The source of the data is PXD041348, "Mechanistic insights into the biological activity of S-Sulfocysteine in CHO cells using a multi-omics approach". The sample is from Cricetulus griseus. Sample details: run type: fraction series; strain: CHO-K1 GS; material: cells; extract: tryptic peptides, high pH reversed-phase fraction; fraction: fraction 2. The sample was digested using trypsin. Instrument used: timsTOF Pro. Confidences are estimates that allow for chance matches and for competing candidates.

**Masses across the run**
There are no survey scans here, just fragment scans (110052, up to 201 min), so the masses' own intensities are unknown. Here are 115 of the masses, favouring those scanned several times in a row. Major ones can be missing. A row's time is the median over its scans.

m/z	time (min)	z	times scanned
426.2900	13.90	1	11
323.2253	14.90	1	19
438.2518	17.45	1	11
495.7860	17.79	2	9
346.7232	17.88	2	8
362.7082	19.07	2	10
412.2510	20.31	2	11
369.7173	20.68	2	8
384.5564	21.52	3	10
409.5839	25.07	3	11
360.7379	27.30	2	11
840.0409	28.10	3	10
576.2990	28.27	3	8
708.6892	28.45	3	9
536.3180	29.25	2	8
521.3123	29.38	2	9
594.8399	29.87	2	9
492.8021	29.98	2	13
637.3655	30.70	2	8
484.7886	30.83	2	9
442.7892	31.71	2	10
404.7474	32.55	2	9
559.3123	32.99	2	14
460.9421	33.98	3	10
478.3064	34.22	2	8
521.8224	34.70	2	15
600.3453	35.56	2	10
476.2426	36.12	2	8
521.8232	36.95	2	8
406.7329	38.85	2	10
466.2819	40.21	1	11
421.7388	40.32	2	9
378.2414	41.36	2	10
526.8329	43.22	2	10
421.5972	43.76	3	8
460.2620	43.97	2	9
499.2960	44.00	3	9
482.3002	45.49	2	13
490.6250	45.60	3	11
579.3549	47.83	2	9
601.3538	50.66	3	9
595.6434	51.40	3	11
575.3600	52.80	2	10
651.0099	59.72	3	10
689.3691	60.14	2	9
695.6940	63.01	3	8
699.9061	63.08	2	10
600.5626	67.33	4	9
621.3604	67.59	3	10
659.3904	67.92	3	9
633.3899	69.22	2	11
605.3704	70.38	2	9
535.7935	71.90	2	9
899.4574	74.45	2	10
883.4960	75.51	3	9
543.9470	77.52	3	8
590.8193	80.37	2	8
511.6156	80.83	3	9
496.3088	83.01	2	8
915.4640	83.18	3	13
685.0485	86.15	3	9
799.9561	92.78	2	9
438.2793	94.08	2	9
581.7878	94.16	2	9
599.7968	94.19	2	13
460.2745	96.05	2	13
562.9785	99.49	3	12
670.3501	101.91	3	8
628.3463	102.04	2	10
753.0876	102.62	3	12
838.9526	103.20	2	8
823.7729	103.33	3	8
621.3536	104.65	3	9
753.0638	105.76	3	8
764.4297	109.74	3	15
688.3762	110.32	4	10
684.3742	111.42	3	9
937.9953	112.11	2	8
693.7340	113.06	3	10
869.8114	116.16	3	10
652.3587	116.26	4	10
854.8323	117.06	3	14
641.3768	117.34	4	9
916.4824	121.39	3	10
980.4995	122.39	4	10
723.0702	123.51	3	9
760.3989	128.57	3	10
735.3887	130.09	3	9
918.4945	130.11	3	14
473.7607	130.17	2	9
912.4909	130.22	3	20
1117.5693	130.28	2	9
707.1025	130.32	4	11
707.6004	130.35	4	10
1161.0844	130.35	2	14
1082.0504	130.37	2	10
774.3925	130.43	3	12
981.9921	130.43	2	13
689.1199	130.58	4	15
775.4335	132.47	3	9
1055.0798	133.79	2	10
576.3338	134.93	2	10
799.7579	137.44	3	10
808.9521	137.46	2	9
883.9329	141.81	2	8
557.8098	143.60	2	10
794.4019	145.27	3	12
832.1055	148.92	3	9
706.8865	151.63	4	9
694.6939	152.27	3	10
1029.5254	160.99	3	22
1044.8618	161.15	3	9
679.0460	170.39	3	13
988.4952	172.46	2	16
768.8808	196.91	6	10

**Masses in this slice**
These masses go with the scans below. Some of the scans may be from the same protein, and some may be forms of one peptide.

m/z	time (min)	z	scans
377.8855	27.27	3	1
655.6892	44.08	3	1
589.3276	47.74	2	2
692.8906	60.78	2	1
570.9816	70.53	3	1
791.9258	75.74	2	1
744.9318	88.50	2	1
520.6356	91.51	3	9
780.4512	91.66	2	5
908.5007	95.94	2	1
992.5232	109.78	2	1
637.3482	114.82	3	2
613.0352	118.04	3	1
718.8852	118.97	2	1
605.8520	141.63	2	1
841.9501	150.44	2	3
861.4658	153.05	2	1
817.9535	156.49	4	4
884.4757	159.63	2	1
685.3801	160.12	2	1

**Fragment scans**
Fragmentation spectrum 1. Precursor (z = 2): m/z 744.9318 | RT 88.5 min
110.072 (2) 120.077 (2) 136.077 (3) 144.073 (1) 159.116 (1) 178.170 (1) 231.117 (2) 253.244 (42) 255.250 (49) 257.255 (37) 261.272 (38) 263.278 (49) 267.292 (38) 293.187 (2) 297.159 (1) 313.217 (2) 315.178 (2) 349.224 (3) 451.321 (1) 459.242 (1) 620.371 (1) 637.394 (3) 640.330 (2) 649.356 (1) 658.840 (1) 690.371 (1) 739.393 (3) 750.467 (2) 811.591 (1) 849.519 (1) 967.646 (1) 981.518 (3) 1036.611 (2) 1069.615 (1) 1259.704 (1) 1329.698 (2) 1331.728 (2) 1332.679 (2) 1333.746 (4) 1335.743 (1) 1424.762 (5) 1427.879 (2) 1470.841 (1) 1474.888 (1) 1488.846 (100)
Peak assignments: {"136.077": "imm(Y)", "451.321": "y1", "637.394": "y3", "640.330": "b3", "739.393": "b4", "750.467": "y4", "981.518": "b6", "1069.615": "y7", "1488.846": "parent"}
Top candidate: [TMTpro]-DGYVLEGK[TMTpro] (prob. 0.80); alternatively another sequence or form (prob. 0.20)

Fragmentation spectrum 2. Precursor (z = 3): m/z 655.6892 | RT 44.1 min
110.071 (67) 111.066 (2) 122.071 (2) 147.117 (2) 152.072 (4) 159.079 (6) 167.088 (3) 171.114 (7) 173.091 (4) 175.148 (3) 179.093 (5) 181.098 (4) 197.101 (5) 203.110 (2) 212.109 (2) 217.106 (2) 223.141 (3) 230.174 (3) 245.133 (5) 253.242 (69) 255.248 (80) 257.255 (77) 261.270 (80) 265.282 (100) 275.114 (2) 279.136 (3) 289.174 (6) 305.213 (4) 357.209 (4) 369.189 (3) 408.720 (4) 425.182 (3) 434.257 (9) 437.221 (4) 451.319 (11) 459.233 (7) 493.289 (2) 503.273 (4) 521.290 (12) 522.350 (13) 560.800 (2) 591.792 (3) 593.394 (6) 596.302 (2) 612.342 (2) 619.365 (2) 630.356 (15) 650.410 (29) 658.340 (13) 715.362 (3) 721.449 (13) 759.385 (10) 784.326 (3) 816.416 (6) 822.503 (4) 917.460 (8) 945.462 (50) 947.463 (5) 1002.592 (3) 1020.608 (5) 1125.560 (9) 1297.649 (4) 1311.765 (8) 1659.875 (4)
Peak assignments: {"110.071": "imm(H)", "305.213": "tag ion", "408.720": "b5(2+)", "434.257": "b1", "451.319": "y1", "493.289": "a2", "503.273": "b2-H2O", "521.290": "b2", "522.350": "y2", "593.394": "y3", "630.356": "a3", "650.410": "y4", "658.340": "b3", "721.449": "y5", "759.385": "b4", "816.416": "b5", "822.503": "y6", "917.460": "a6", "945.462": "b6", "1002.592": "y8-H2O", "1020.608": "y8", "1125.560": "b8-H2O", "1297.649": "b10-H2O"}
Top candidate: [TMTpro]-ESHTGEPTTAGAAK[TMTpro] (prob. 0.99)

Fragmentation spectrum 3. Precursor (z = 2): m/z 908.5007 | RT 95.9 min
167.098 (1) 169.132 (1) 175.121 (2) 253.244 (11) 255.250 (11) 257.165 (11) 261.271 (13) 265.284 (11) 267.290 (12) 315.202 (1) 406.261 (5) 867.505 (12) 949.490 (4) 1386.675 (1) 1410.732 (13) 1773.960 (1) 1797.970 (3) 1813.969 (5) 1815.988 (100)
Peak assignments: {"175.121": "y1", "257.165": "y2-NH3", "406.261": "b1", "867.505": "y8", "949.490": "b6", "1410.732": "y13", "1815.988": "parent"}
Top candidate: [TMTpro]-TPPYADPSLQAPVR (prob. 0.60); alternatively another sequence or form (prob. 0.40)

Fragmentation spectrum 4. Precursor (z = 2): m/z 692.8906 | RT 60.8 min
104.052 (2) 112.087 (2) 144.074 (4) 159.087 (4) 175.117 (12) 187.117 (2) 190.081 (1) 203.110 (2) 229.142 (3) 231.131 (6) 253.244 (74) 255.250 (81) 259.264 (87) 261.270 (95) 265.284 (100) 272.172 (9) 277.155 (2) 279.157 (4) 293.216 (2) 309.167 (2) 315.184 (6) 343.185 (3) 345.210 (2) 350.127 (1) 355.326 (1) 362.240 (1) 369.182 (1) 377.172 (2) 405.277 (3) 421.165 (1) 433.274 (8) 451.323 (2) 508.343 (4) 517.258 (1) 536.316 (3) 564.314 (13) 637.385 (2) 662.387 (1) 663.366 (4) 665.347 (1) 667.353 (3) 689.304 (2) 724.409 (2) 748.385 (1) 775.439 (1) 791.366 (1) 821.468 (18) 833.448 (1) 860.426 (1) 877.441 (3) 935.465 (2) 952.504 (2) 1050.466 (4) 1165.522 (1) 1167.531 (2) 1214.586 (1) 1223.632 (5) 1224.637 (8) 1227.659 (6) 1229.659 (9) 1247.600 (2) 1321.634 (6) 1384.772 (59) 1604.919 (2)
Peak assignments: {"104.052": "imm(M)", "362.240": "b1", "405.277": "a2", "433.274": "b2", "451.323": "y1", "508.343": "y2", "536.316": "a3", "564.314": "b3", "637.385": "y3", "724.409": "y4", "821.468": "y5", "877.441": "b6", "952.504": "y6", "1384.772": "parent"}
Top candidate: [TMTpro]-GAMPSEGK[TMTpro] (prob. 0.90)

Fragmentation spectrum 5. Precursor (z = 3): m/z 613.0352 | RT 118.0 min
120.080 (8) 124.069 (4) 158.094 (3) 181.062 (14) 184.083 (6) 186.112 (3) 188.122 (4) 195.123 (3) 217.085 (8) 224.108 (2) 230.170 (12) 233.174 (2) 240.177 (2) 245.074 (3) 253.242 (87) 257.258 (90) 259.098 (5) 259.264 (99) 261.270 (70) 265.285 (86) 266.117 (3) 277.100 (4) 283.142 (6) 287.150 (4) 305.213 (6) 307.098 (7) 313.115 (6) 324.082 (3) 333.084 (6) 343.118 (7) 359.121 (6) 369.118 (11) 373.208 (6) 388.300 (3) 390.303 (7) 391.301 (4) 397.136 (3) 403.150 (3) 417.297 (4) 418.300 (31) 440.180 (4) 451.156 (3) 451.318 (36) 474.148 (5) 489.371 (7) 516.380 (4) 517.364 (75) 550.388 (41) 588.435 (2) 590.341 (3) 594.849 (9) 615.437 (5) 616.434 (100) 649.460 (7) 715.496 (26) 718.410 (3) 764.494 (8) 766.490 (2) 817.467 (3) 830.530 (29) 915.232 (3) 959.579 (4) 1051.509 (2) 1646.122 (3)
Peak assignments: {"305.213": "tag ion", "359.121": "internal DEN", "390.303": "a1", "418.300": "b1", "451.318": "y1", "474.148": "internal DEND", "489.371": "a2", "517.364": "b2", "550.388": "y2", "588.435": "a3", "616.434": "b3", "649.460": "y3", "715.496": "b4", "764.494": "y4", "830.530": "b5", "959.579": "b6"}
Top candidate: [TMTpro]-LVVVDENDVVK[TMTpro] (prob. 0.99)

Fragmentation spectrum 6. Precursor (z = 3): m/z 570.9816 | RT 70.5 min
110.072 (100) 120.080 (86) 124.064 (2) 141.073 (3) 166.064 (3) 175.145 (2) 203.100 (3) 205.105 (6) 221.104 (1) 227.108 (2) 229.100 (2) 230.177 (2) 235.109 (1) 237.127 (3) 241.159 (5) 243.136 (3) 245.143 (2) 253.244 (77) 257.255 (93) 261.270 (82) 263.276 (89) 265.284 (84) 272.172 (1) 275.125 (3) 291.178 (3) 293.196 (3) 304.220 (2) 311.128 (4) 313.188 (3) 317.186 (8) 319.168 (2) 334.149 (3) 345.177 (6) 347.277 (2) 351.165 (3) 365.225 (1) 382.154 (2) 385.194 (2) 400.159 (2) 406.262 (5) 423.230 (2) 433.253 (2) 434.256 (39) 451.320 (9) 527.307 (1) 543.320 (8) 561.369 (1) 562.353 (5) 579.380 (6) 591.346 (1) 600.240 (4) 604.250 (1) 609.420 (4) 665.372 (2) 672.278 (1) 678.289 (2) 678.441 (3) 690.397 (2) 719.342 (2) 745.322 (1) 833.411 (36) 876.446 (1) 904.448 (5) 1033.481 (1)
Peak assignments: {"110.072": "imm(H)", "120.080": "imm(F)", "400.159": "internal HFD", "406.262": "a1", "434.256": "b1", "451.320": "y1", "543.320": "a2", "561.369": "y2-H2O", "562.353": "y2-NH3", "579.380": "y2", "678.441": "y3", "690.397": "a3", "833.411": "b4", "904.448": "b5", "1033.481": "b6"}
Top candidate: [TMTpro]-EHFDAEVQK[TMTpro] (prob. 0.99)

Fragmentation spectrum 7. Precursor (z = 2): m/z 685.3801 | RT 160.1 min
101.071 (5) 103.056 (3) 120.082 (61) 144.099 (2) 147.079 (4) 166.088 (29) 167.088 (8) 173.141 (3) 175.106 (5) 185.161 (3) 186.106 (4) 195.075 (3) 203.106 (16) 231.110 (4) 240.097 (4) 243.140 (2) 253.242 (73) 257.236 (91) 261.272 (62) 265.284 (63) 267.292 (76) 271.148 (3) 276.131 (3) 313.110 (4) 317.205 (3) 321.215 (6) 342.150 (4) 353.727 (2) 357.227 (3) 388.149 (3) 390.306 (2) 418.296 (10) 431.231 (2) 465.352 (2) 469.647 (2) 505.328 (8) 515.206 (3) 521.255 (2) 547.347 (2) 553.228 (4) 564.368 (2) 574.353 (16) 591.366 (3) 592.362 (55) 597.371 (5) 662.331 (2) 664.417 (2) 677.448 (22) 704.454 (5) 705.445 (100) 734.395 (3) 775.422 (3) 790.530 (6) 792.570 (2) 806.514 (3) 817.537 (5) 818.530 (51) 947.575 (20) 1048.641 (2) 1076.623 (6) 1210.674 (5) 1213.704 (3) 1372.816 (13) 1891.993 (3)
Peak assignments: {"101.071": "imm(Q)", "120.082": "imm(F)", "166.088": "y1", "390.306": "a1", "418.296": "b1", "505.328": "b2", "564.368": "a3", "574.353": "b3-H2O", "592.362": "b3", "677.448": "a4", "705.445": "b4", "790.530": "a5", "818.530": "b5", "947.575": "b6", "1076.623": "b7"}
Top candidate: [TMTpro]-ISSLLEEQF (prob. 0.99)

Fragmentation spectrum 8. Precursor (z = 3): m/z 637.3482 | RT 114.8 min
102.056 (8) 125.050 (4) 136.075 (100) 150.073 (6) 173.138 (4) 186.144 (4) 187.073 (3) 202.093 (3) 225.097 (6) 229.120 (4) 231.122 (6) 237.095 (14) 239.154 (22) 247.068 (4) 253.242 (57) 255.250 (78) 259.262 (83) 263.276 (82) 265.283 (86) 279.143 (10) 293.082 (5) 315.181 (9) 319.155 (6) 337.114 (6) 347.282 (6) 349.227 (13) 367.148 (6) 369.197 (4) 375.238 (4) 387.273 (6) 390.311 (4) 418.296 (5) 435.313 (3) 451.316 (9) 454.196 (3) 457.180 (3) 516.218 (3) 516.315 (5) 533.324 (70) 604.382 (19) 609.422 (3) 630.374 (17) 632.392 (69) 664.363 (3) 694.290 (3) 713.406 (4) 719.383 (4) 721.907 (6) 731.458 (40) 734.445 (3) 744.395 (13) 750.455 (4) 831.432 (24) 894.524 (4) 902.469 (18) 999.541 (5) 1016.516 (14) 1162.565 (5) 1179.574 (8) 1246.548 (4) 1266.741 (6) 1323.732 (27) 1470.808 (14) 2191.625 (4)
Peak assignments: {"102.056": "imm(E)", "136.075": "imm(Y)", "387.273": "y3", "418.296": "b1", "516.315": "y4", "533.324": "b2", "632.392": "b3", "731.458": "b4", "744.395": "y6", "831.432": "y7", "894.524": "b5", "902.469": "y8", "1016.516": "y9", "1162.565": "y10-NH3", "1179.574": "y10"}
Top candidate: [TMTpro]-IDVVYNASNNELVR (prob. 0.99)

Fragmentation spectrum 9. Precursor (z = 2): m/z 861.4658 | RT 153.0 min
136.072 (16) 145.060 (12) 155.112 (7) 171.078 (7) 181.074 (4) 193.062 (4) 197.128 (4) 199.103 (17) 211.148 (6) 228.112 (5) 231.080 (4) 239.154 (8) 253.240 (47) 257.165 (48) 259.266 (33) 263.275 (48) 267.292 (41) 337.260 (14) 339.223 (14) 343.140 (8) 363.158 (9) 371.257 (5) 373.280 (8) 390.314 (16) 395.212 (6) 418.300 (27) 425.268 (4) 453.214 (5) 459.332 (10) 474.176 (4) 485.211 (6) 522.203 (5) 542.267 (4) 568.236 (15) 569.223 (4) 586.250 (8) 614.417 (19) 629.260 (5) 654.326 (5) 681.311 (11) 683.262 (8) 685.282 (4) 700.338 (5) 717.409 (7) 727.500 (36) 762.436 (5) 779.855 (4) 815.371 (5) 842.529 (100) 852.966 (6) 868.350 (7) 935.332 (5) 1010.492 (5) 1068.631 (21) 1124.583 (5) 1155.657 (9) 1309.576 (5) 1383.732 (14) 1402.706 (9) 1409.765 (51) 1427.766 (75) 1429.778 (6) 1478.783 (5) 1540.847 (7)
Peak assignments: {"418.300": "b1", "614.417": "b3", "727.500": "b4", "842.529": "b5", "1068.631": "b7", "1155.657": "b8", "1409.765": "b11-H2O", "1427.766": "b11", "1540.847": "b12"}
Top candidate: [TMTpro]-LPVIDPESGNTLY (prob. 0.99)

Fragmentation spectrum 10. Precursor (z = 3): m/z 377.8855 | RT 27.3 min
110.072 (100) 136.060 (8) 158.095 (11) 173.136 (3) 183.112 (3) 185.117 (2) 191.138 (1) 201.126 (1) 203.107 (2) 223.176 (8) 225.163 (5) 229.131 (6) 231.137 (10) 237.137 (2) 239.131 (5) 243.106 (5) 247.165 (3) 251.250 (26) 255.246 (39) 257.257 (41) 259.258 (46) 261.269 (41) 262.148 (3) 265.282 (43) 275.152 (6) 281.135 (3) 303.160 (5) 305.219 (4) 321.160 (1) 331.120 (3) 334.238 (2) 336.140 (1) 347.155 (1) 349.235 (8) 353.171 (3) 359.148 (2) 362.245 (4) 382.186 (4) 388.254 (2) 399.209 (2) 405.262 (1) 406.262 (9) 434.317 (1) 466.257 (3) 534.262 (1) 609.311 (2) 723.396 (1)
Peak assignments: {"110.072": "imm(H)", "158.095": "y1-NH3", "262.148": "y2", "382.186": "y3-NH3", "399.209": "y3", "406.262": "b1", "609.311": "y5-H2O"}
Top candidate: [TMTpro]-TVEVHSR (prob. 0.85); alternatively another sequence or form (prob. 0.15)

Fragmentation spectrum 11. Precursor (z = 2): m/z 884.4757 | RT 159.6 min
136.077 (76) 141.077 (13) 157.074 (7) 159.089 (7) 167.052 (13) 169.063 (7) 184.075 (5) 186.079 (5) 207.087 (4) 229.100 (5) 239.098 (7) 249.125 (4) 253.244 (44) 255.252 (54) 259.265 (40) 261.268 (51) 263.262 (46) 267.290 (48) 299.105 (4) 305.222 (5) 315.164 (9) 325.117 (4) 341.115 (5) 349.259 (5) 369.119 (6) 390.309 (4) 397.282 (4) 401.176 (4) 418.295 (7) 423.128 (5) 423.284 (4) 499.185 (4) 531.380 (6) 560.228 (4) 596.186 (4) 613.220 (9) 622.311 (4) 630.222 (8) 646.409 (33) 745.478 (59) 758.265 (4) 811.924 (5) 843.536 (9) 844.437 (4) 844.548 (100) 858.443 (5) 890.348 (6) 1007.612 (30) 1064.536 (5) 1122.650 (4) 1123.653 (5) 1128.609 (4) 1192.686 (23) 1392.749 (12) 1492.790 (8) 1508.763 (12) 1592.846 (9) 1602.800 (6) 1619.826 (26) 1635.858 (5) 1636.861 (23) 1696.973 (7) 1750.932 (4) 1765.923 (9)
Peak assignments: {"136.077": "imm(Y)", "390.309": "a1", "418.295": "b1", "531.380": "b2", "646.409": "b3", "745.478": "b4", "844.548": "b5", "1007.612": "b6", "1192.686": "b8", "1619.826": "b12-NH3", "1636.861": "b12"}
Top candidate: [TMTpro]-IIDVVYNASNNEL (prob. 0.99)

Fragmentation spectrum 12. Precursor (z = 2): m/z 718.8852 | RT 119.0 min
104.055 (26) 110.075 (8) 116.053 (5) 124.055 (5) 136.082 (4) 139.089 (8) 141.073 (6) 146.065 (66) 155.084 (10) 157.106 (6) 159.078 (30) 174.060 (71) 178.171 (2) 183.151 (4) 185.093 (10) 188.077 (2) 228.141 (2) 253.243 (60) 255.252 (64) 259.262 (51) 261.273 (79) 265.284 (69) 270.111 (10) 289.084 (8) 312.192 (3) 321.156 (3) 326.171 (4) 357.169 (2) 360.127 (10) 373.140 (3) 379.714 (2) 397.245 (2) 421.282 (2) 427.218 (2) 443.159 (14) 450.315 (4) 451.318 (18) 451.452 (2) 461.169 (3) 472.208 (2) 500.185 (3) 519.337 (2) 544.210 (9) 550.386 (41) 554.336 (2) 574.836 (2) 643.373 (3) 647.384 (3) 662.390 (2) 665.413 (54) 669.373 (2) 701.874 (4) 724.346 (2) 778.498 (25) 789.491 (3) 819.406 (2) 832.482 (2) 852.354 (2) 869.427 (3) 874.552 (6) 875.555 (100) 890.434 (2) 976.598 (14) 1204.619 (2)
Peak assignments: {"104.055": "imm(M)", "146.065": "a1", "174.060": "b1", "289.084": "b2", "312.192": "internal TPL", "326.171": "internal PLD", "360.127": "b3", "427.218": "internal TPLD", "443.159": "b4-H2O", "451.318": "y1", "461.169": "b4", "544.210": "b5-H2O", "550.386": "y2", "665.413": "y3", "778.498": "y4", "875.555": "y5", "976.598": "y6"}
Top candidate: [Acetyl]-MDATTPLDVK[TMTpro] (prob. 0.99)

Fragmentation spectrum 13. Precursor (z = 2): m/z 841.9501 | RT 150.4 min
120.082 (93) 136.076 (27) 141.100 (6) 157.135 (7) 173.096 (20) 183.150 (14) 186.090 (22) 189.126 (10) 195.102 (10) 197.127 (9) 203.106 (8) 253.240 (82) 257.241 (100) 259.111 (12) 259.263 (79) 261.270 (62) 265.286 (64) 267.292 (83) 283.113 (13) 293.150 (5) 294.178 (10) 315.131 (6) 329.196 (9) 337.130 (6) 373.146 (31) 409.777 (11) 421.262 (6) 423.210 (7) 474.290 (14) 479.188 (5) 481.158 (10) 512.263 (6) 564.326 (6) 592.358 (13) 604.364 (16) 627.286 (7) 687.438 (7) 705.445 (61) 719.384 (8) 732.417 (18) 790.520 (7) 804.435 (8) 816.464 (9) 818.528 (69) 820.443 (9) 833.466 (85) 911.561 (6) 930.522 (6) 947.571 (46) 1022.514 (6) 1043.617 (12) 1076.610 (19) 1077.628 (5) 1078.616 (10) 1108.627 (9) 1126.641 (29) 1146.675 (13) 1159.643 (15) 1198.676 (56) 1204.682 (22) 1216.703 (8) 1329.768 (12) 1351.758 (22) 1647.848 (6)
Relative to scan 7, this peptide measures about 313.14 Da heavier. The peaks in common include that scan's b3, b4, b5, b6 and b7.
Peak assignments: {"120.082": "imm(F)", "315.131": "y3-NH3", "592.358": "b3", "687.438": "b4-H2O", "705.445": "b4", "818.528": "b5", "947.571": "b6", "1076.610": "b7", "1204.682": "b8", "1351.758": "b9"}
Top candidate: [TMTpro]-ISSLLEEQFQQG (prob. 0.99)

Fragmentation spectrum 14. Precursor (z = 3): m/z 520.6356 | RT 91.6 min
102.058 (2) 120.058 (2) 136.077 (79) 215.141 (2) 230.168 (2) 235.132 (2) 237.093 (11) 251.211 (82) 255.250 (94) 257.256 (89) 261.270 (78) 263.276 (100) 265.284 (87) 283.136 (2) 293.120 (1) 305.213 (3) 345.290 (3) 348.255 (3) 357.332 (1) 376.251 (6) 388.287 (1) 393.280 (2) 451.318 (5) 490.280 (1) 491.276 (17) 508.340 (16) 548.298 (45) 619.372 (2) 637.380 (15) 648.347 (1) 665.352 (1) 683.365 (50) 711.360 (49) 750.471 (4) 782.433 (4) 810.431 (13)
Peak assignments: {"136.077": "imm(Y)", "305.213": "tag ion", "348.255": "a1", "376.251": "b1", "451.318": "y1", "491.276": "b2", "508.340": "y2", "548.298": "b3", "619.372": "y3-H2O", "637.380": "y3", "683.365": "a4", "711.360": "b4", "750.471": "y4", "782.433": "a5", "810.431": "b5"}
Top candidate: [TMTpro]-ADGYVLEGK[TMTpro] (prob. 0.99)

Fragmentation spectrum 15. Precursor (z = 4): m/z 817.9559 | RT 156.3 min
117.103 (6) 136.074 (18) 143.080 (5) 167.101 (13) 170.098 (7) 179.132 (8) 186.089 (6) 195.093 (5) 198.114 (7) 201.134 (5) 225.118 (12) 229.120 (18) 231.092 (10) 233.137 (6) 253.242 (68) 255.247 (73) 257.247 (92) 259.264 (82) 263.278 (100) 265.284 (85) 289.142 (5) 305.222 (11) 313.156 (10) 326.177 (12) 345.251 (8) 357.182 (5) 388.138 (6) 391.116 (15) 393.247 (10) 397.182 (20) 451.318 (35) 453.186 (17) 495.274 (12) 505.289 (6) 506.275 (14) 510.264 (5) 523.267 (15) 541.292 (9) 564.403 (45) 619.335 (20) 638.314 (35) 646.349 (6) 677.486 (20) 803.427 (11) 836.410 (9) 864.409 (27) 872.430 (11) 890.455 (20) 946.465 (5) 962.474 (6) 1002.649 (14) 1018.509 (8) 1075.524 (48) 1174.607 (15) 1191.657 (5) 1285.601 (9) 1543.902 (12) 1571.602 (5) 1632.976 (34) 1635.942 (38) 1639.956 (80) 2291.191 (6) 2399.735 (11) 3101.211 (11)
Peak assignments: {"451.318": "y1", "564.403": "y2", "619.335": "b3", "638.314": "internal PPQSLD", "677.486": "y3", "803.427": "b5", "890.455": "b6", "1002.649": "y6", "1018.509": "b7", "1075.524": "b8", "1174.607": "b9", "1639.956": "y12"}
Top candidate: [TMTpro]-QEGPSSQGVQLDVPPQSLDPEVLLK[TMTpro] (prob. 0.90)

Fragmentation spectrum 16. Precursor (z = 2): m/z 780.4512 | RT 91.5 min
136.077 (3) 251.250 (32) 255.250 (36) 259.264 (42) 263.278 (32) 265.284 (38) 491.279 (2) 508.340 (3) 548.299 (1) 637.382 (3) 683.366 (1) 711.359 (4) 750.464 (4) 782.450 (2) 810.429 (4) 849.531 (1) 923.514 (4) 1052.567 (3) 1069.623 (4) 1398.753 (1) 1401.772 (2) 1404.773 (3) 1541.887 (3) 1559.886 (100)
Same neutral mass as scan 14, at another charge and at about the same time. Recurring here: scan 14's b2, b3, b4, b5, y2, y3 and y4.
Peak assignments: {"136.077": "imm(Y)", "491.279": "b2", "508.340": "y2", "548.299": "b3", "637.382": "y3", "683.366": "a4", "711.359": "b4", "750.464": "y4", "810.429": "b5", "849.531": "y5", "923.514": "b6", "1052.567": "b7", "1069.623": "y7", "1559.886": "parent"}
Top candidate: [TMTpro]-ADGYVLEGK[TMTpro] (prob. 0.90)

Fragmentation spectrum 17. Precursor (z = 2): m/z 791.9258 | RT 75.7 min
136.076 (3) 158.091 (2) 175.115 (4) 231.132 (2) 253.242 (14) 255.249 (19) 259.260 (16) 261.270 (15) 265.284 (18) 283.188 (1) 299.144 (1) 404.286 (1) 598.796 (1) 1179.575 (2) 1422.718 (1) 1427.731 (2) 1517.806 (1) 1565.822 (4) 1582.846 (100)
Peak assignments: {"136.076": "imm(Y)", "158.091": "y1-NH3", "404.286": "b1", "1179.575": "y10", "1582.846": "parent"}
Top candidate: [TMTpro]-VYNASNNELVR (prob. 0.60); alternatively another sequence or form (prob. 0.40)

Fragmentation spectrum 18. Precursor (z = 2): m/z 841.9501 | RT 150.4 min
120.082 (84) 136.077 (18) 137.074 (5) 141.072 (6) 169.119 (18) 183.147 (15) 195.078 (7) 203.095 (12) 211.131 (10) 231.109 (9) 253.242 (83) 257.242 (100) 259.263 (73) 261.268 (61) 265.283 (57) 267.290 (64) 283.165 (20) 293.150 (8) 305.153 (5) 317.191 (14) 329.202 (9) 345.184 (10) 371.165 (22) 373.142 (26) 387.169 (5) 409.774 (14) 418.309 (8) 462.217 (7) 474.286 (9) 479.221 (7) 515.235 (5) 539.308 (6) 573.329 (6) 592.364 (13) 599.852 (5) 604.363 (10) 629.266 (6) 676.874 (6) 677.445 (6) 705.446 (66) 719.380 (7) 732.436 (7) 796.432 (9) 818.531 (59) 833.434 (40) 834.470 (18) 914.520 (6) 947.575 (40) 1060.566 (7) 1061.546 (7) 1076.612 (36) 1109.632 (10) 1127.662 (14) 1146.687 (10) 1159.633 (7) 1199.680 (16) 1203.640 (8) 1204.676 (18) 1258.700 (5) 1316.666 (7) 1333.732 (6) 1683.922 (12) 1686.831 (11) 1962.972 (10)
The same precursor as scan 13 and at about the same time. The peaks in common include that scan's b3, b4, b5, b6, b7 and b8.
Peak assignments: {"120.082": "imm(F)", "479.221": "y4", "592.364": "b3", "705.446": "b4", "818.531": "b5", "833.434": "parent-NH3(2+)", "947.575": "b6", "1076.612": "b7", "1204.676": "b8", "1333.732": "b9-H2O"}
Top candidate: [TMTpro]-ISSLLEEQFQQG (prob. 0.99)

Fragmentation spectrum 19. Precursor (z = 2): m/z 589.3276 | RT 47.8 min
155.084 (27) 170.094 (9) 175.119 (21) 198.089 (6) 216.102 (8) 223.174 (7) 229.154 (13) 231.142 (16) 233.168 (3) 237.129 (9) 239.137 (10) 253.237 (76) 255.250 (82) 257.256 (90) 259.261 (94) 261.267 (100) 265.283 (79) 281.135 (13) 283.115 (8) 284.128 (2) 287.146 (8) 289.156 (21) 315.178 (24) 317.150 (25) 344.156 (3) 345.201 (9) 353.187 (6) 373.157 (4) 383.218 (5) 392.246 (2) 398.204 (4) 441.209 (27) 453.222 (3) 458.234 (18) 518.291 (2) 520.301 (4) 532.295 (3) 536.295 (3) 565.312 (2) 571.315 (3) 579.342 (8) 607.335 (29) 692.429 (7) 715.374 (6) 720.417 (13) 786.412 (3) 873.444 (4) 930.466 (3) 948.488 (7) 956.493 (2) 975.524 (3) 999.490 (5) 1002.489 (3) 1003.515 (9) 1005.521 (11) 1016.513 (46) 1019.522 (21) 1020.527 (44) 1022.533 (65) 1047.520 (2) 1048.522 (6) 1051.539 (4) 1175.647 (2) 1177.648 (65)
Peak assignments: {"175.119": "y1", "344.156": "y3-NH3", "392.246": "b1", "441.209": "y4-NH3", "458.234": "y4", "520.301": "b3", "571.315": "y5", "579.342": "a4", "607.335": "b4", "692.429": "a5", "715.374": "y7", "720.417": "b5", "786.412": "y8", "1177.648": "parent"}
Top candidate: [TMTpro]-SAGSIPGER (prob. 0.90)

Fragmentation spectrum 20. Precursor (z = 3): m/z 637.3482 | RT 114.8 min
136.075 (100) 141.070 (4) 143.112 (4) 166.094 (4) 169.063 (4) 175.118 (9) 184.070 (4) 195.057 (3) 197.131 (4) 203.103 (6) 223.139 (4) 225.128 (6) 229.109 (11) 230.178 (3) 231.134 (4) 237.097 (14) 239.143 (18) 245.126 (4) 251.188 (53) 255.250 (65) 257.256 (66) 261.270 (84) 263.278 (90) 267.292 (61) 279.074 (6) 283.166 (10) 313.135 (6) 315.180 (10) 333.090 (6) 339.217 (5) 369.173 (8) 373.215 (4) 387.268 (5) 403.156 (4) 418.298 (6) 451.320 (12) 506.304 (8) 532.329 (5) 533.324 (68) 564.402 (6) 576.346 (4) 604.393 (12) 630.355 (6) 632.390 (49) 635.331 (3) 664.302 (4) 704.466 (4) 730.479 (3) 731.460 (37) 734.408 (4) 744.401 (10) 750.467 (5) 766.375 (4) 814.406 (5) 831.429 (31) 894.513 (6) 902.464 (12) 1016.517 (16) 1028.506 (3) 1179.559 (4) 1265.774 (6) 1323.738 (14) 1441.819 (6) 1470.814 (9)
The same precursor as scan 8 and at about the same time. Shared peaks include scan 8's b4, b5, y3, y6, y7, y8, y9 and y10.
Peak assignments: {"136.075": "imm(Y)", "175.118": "y1", "387.268": "y3", "418.298": "b1", "533.324": "b2", "604.393": "a3", "630.355": "y5", "632.390": "b3", "731.460": "b4", "744.401": "y6", "814.406": "y7-NH3", "831.429": "y7", "894.513": "b5", "902.464": "y8", "1016.517": "y9", "1179.559": "y10"}
Top candidate: [TMTpro]-IDVVYNASNNELVR (prob. 0.99)

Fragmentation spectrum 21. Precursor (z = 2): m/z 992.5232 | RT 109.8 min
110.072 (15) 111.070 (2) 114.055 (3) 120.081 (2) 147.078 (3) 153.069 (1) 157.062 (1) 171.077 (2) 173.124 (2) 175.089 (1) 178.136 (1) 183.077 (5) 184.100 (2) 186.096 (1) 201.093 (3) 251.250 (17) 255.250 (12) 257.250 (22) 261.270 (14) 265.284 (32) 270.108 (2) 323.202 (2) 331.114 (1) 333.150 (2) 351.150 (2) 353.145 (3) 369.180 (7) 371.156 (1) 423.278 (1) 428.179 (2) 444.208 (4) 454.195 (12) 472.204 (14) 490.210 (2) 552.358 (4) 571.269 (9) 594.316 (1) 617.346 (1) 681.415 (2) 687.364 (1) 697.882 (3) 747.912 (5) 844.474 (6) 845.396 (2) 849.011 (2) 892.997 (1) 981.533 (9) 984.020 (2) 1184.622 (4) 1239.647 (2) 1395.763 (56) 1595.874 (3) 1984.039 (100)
Peak assignments: {"110.072": "imm(H)", "114.055": "b1", "120.081": "imm(F)", "183.077": "b2-H2O", "270.108": "b3-H2O", "371.156": "b4-H2O", "472.204": "b5-H2O", "490.210": "b5", "571.269": "b6-H2O", "681.415": "y3", "747.912": "y10(2+)", "844.474": "y4", "981.533": "y5", "984.020": "parent-NH3(2+)", "1395.763": "y9", "1595.874": "y11", "1984.039": "parent"}
Top candidate: [Acetyl]-ASSTTVPLGFHYETK[TMTpro] (prob. 0.99)

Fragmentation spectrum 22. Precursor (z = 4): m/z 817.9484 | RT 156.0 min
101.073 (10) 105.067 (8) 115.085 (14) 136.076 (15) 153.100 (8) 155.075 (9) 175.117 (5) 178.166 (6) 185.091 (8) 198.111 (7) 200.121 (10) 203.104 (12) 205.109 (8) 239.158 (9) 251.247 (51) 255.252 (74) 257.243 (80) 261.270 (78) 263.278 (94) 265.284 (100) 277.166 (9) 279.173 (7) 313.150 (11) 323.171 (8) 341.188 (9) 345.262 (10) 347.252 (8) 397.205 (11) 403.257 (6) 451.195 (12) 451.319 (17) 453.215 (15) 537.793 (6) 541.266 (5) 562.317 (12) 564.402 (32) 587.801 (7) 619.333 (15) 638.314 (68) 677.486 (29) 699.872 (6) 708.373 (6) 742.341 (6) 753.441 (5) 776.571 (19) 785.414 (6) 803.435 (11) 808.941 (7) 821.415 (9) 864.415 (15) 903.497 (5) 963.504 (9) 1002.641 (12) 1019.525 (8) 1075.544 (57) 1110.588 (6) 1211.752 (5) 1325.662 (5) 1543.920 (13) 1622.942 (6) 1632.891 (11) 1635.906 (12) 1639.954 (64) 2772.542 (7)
Same precursor as scan 15 and at about the same time. Recurring here: that scan's b3, b5, b8, y1, y2, y3, y6 and y12.
Peak assignments: {"313.150": "internal PQS", "323.171": "internal PPQ", "451.319": "y1", "562.317": "b2", "564.402": "y2", "619.333": "b3", "638.314": "internal PPQSLD", "677.486": "y3", "776.571": "y4", "785.414": "b5-H2O", "803.435": "b5", "1002.641": "y6", "1075.544": "b8", "1622.942": "y12-NH3", "1639.954": "y12"}
Top candidate: [TMTpro]-QEGPSSQGVQLDVPPQSLDPEVLLK[TMTpro] (prob. 0.90)

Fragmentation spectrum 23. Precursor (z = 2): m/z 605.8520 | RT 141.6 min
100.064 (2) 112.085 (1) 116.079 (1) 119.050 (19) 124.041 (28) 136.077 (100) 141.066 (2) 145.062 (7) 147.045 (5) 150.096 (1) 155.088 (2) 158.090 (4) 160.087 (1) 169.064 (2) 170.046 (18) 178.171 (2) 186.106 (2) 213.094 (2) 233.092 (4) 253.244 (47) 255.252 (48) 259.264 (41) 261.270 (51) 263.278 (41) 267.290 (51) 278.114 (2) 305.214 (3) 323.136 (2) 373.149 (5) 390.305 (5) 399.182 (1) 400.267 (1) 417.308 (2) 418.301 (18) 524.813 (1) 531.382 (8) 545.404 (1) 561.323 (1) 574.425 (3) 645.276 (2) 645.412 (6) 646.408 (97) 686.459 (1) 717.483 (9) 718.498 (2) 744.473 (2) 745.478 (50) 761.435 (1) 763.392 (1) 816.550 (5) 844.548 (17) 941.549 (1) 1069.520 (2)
Relative to scan 11, this peptide measures about 557.25 Da lighter. The peaks in common include scan 11's b1, b2, b3, b4 and b5.
Peak assignments: {"136.077": "imm(Y)", "278.114": "internal YN", "305.214": "tag ion", "390.305": "a1", "418.301": "b1", "531.382": "b2", "646.408": "b3", "717.483": "a4", "745.478": "b4", "816.550": "a5", "844.548": "b5"}
Top candidate: [TMTpro]-IIDVVYNA (prob. 0.90)

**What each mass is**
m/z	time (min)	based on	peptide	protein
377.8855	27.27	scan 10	[TMTpro]-TVEVHSR	Calcium homeostasis modulator protein 1 (A0A061IIG8)
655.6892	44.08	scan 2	[TMTpro]-ESHTGEPTTAGAAK[TMTpro]	Bcl2l13
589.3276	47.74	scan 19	[TMTpro]-SAGSIPGER	Rela
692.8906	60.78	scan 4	[TMTpro]-GAMPSEGK[TMTpro]	Bcl2l13
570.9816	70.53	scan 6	[TMTpro]-EHFDAEVQK[TMTpro]	Tpmt
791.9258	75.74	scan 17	[TMTpro]-VYNASNNELVR (uncertain)	Rps8, if the peptide is right
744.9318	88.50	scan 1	[TMTpro]-DGYVLEGK[TMTpro] (uncertain)	Rps8, if the peptide is right
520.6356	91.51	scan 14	[TMTpro]-ADGYVLEGK[TMTpro]	Rps8
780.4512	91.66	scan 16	[TMTpro]-ADGYVLEGK[TMTpro]	Rps8
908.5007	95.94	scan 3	[TMTpro]-TPPYADPSLQAPVR (uncertain)	Rela, if the peptide is right
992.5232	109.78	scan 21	[Acetyl]-ASSTTVPLGFHYETK[TMTpro]	Bcl2l13
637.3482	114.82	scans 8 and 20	[TMTpro]-IDVVYNASNNELVR	Rps8
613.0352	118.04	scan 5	[TMTpro]-LVVVDENDVVK[TMTpro]	Prkag1
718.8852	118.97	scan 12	[Acetyl]-MDATTPLDVK[TMTpro]	Tpmt
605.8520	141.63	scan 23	[TMTpro]-IIDVVYNA	Rps8
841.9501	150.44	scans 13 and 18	[TMTpro]-ISSLLEEQFQQG	Rps8
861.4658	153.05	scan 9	[TMTpro]-LPVIDPESGNTLY	Prkag1
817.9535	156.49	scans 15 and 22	[TMTpro]-QEGPSSQGVQLDVPPQSLDPEVLLK[TMTpro]	Bcl2l13
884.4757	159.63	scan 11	[TMTpro]-IIDVVYNASNNEL	Rps8
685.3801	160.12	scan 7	[TMTpro]-ISSLLEEQF	Rps8

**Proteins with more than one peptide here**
- Scans 2, 4, 15, 21 and 22: 4 peptides of Bcl-2-like protein 13 (Bcl2l13, G3HQ88). These scans cover residues 2-16, 31-55 and 385-406 of its 433 residues.
- Scans 5 and 9: 2 peptides of 5'-AMP-activated protein kinase subunit gamma-1 (Prkag1, G3I6J0). These scans cover residues 152-164 and 299-309 of its 330 residues.
- Scans 6 and 12: 2 peptides of Thiopurine S-methyltransferase (Tpmt, A0A8C2LC84). These scans cover residues 1-19 of its 244 residues.
- Scans 7, 8, 11, 13, 14, 16, 18, 20 and 23: 6 peptides of 40S ribosomal protein S8 (Rps8, A0A8C2QPQ2). These scans cover residues 83-97, 163-174 and 190-198 of its 213 residues. Scans 1 and 17 may belong here too.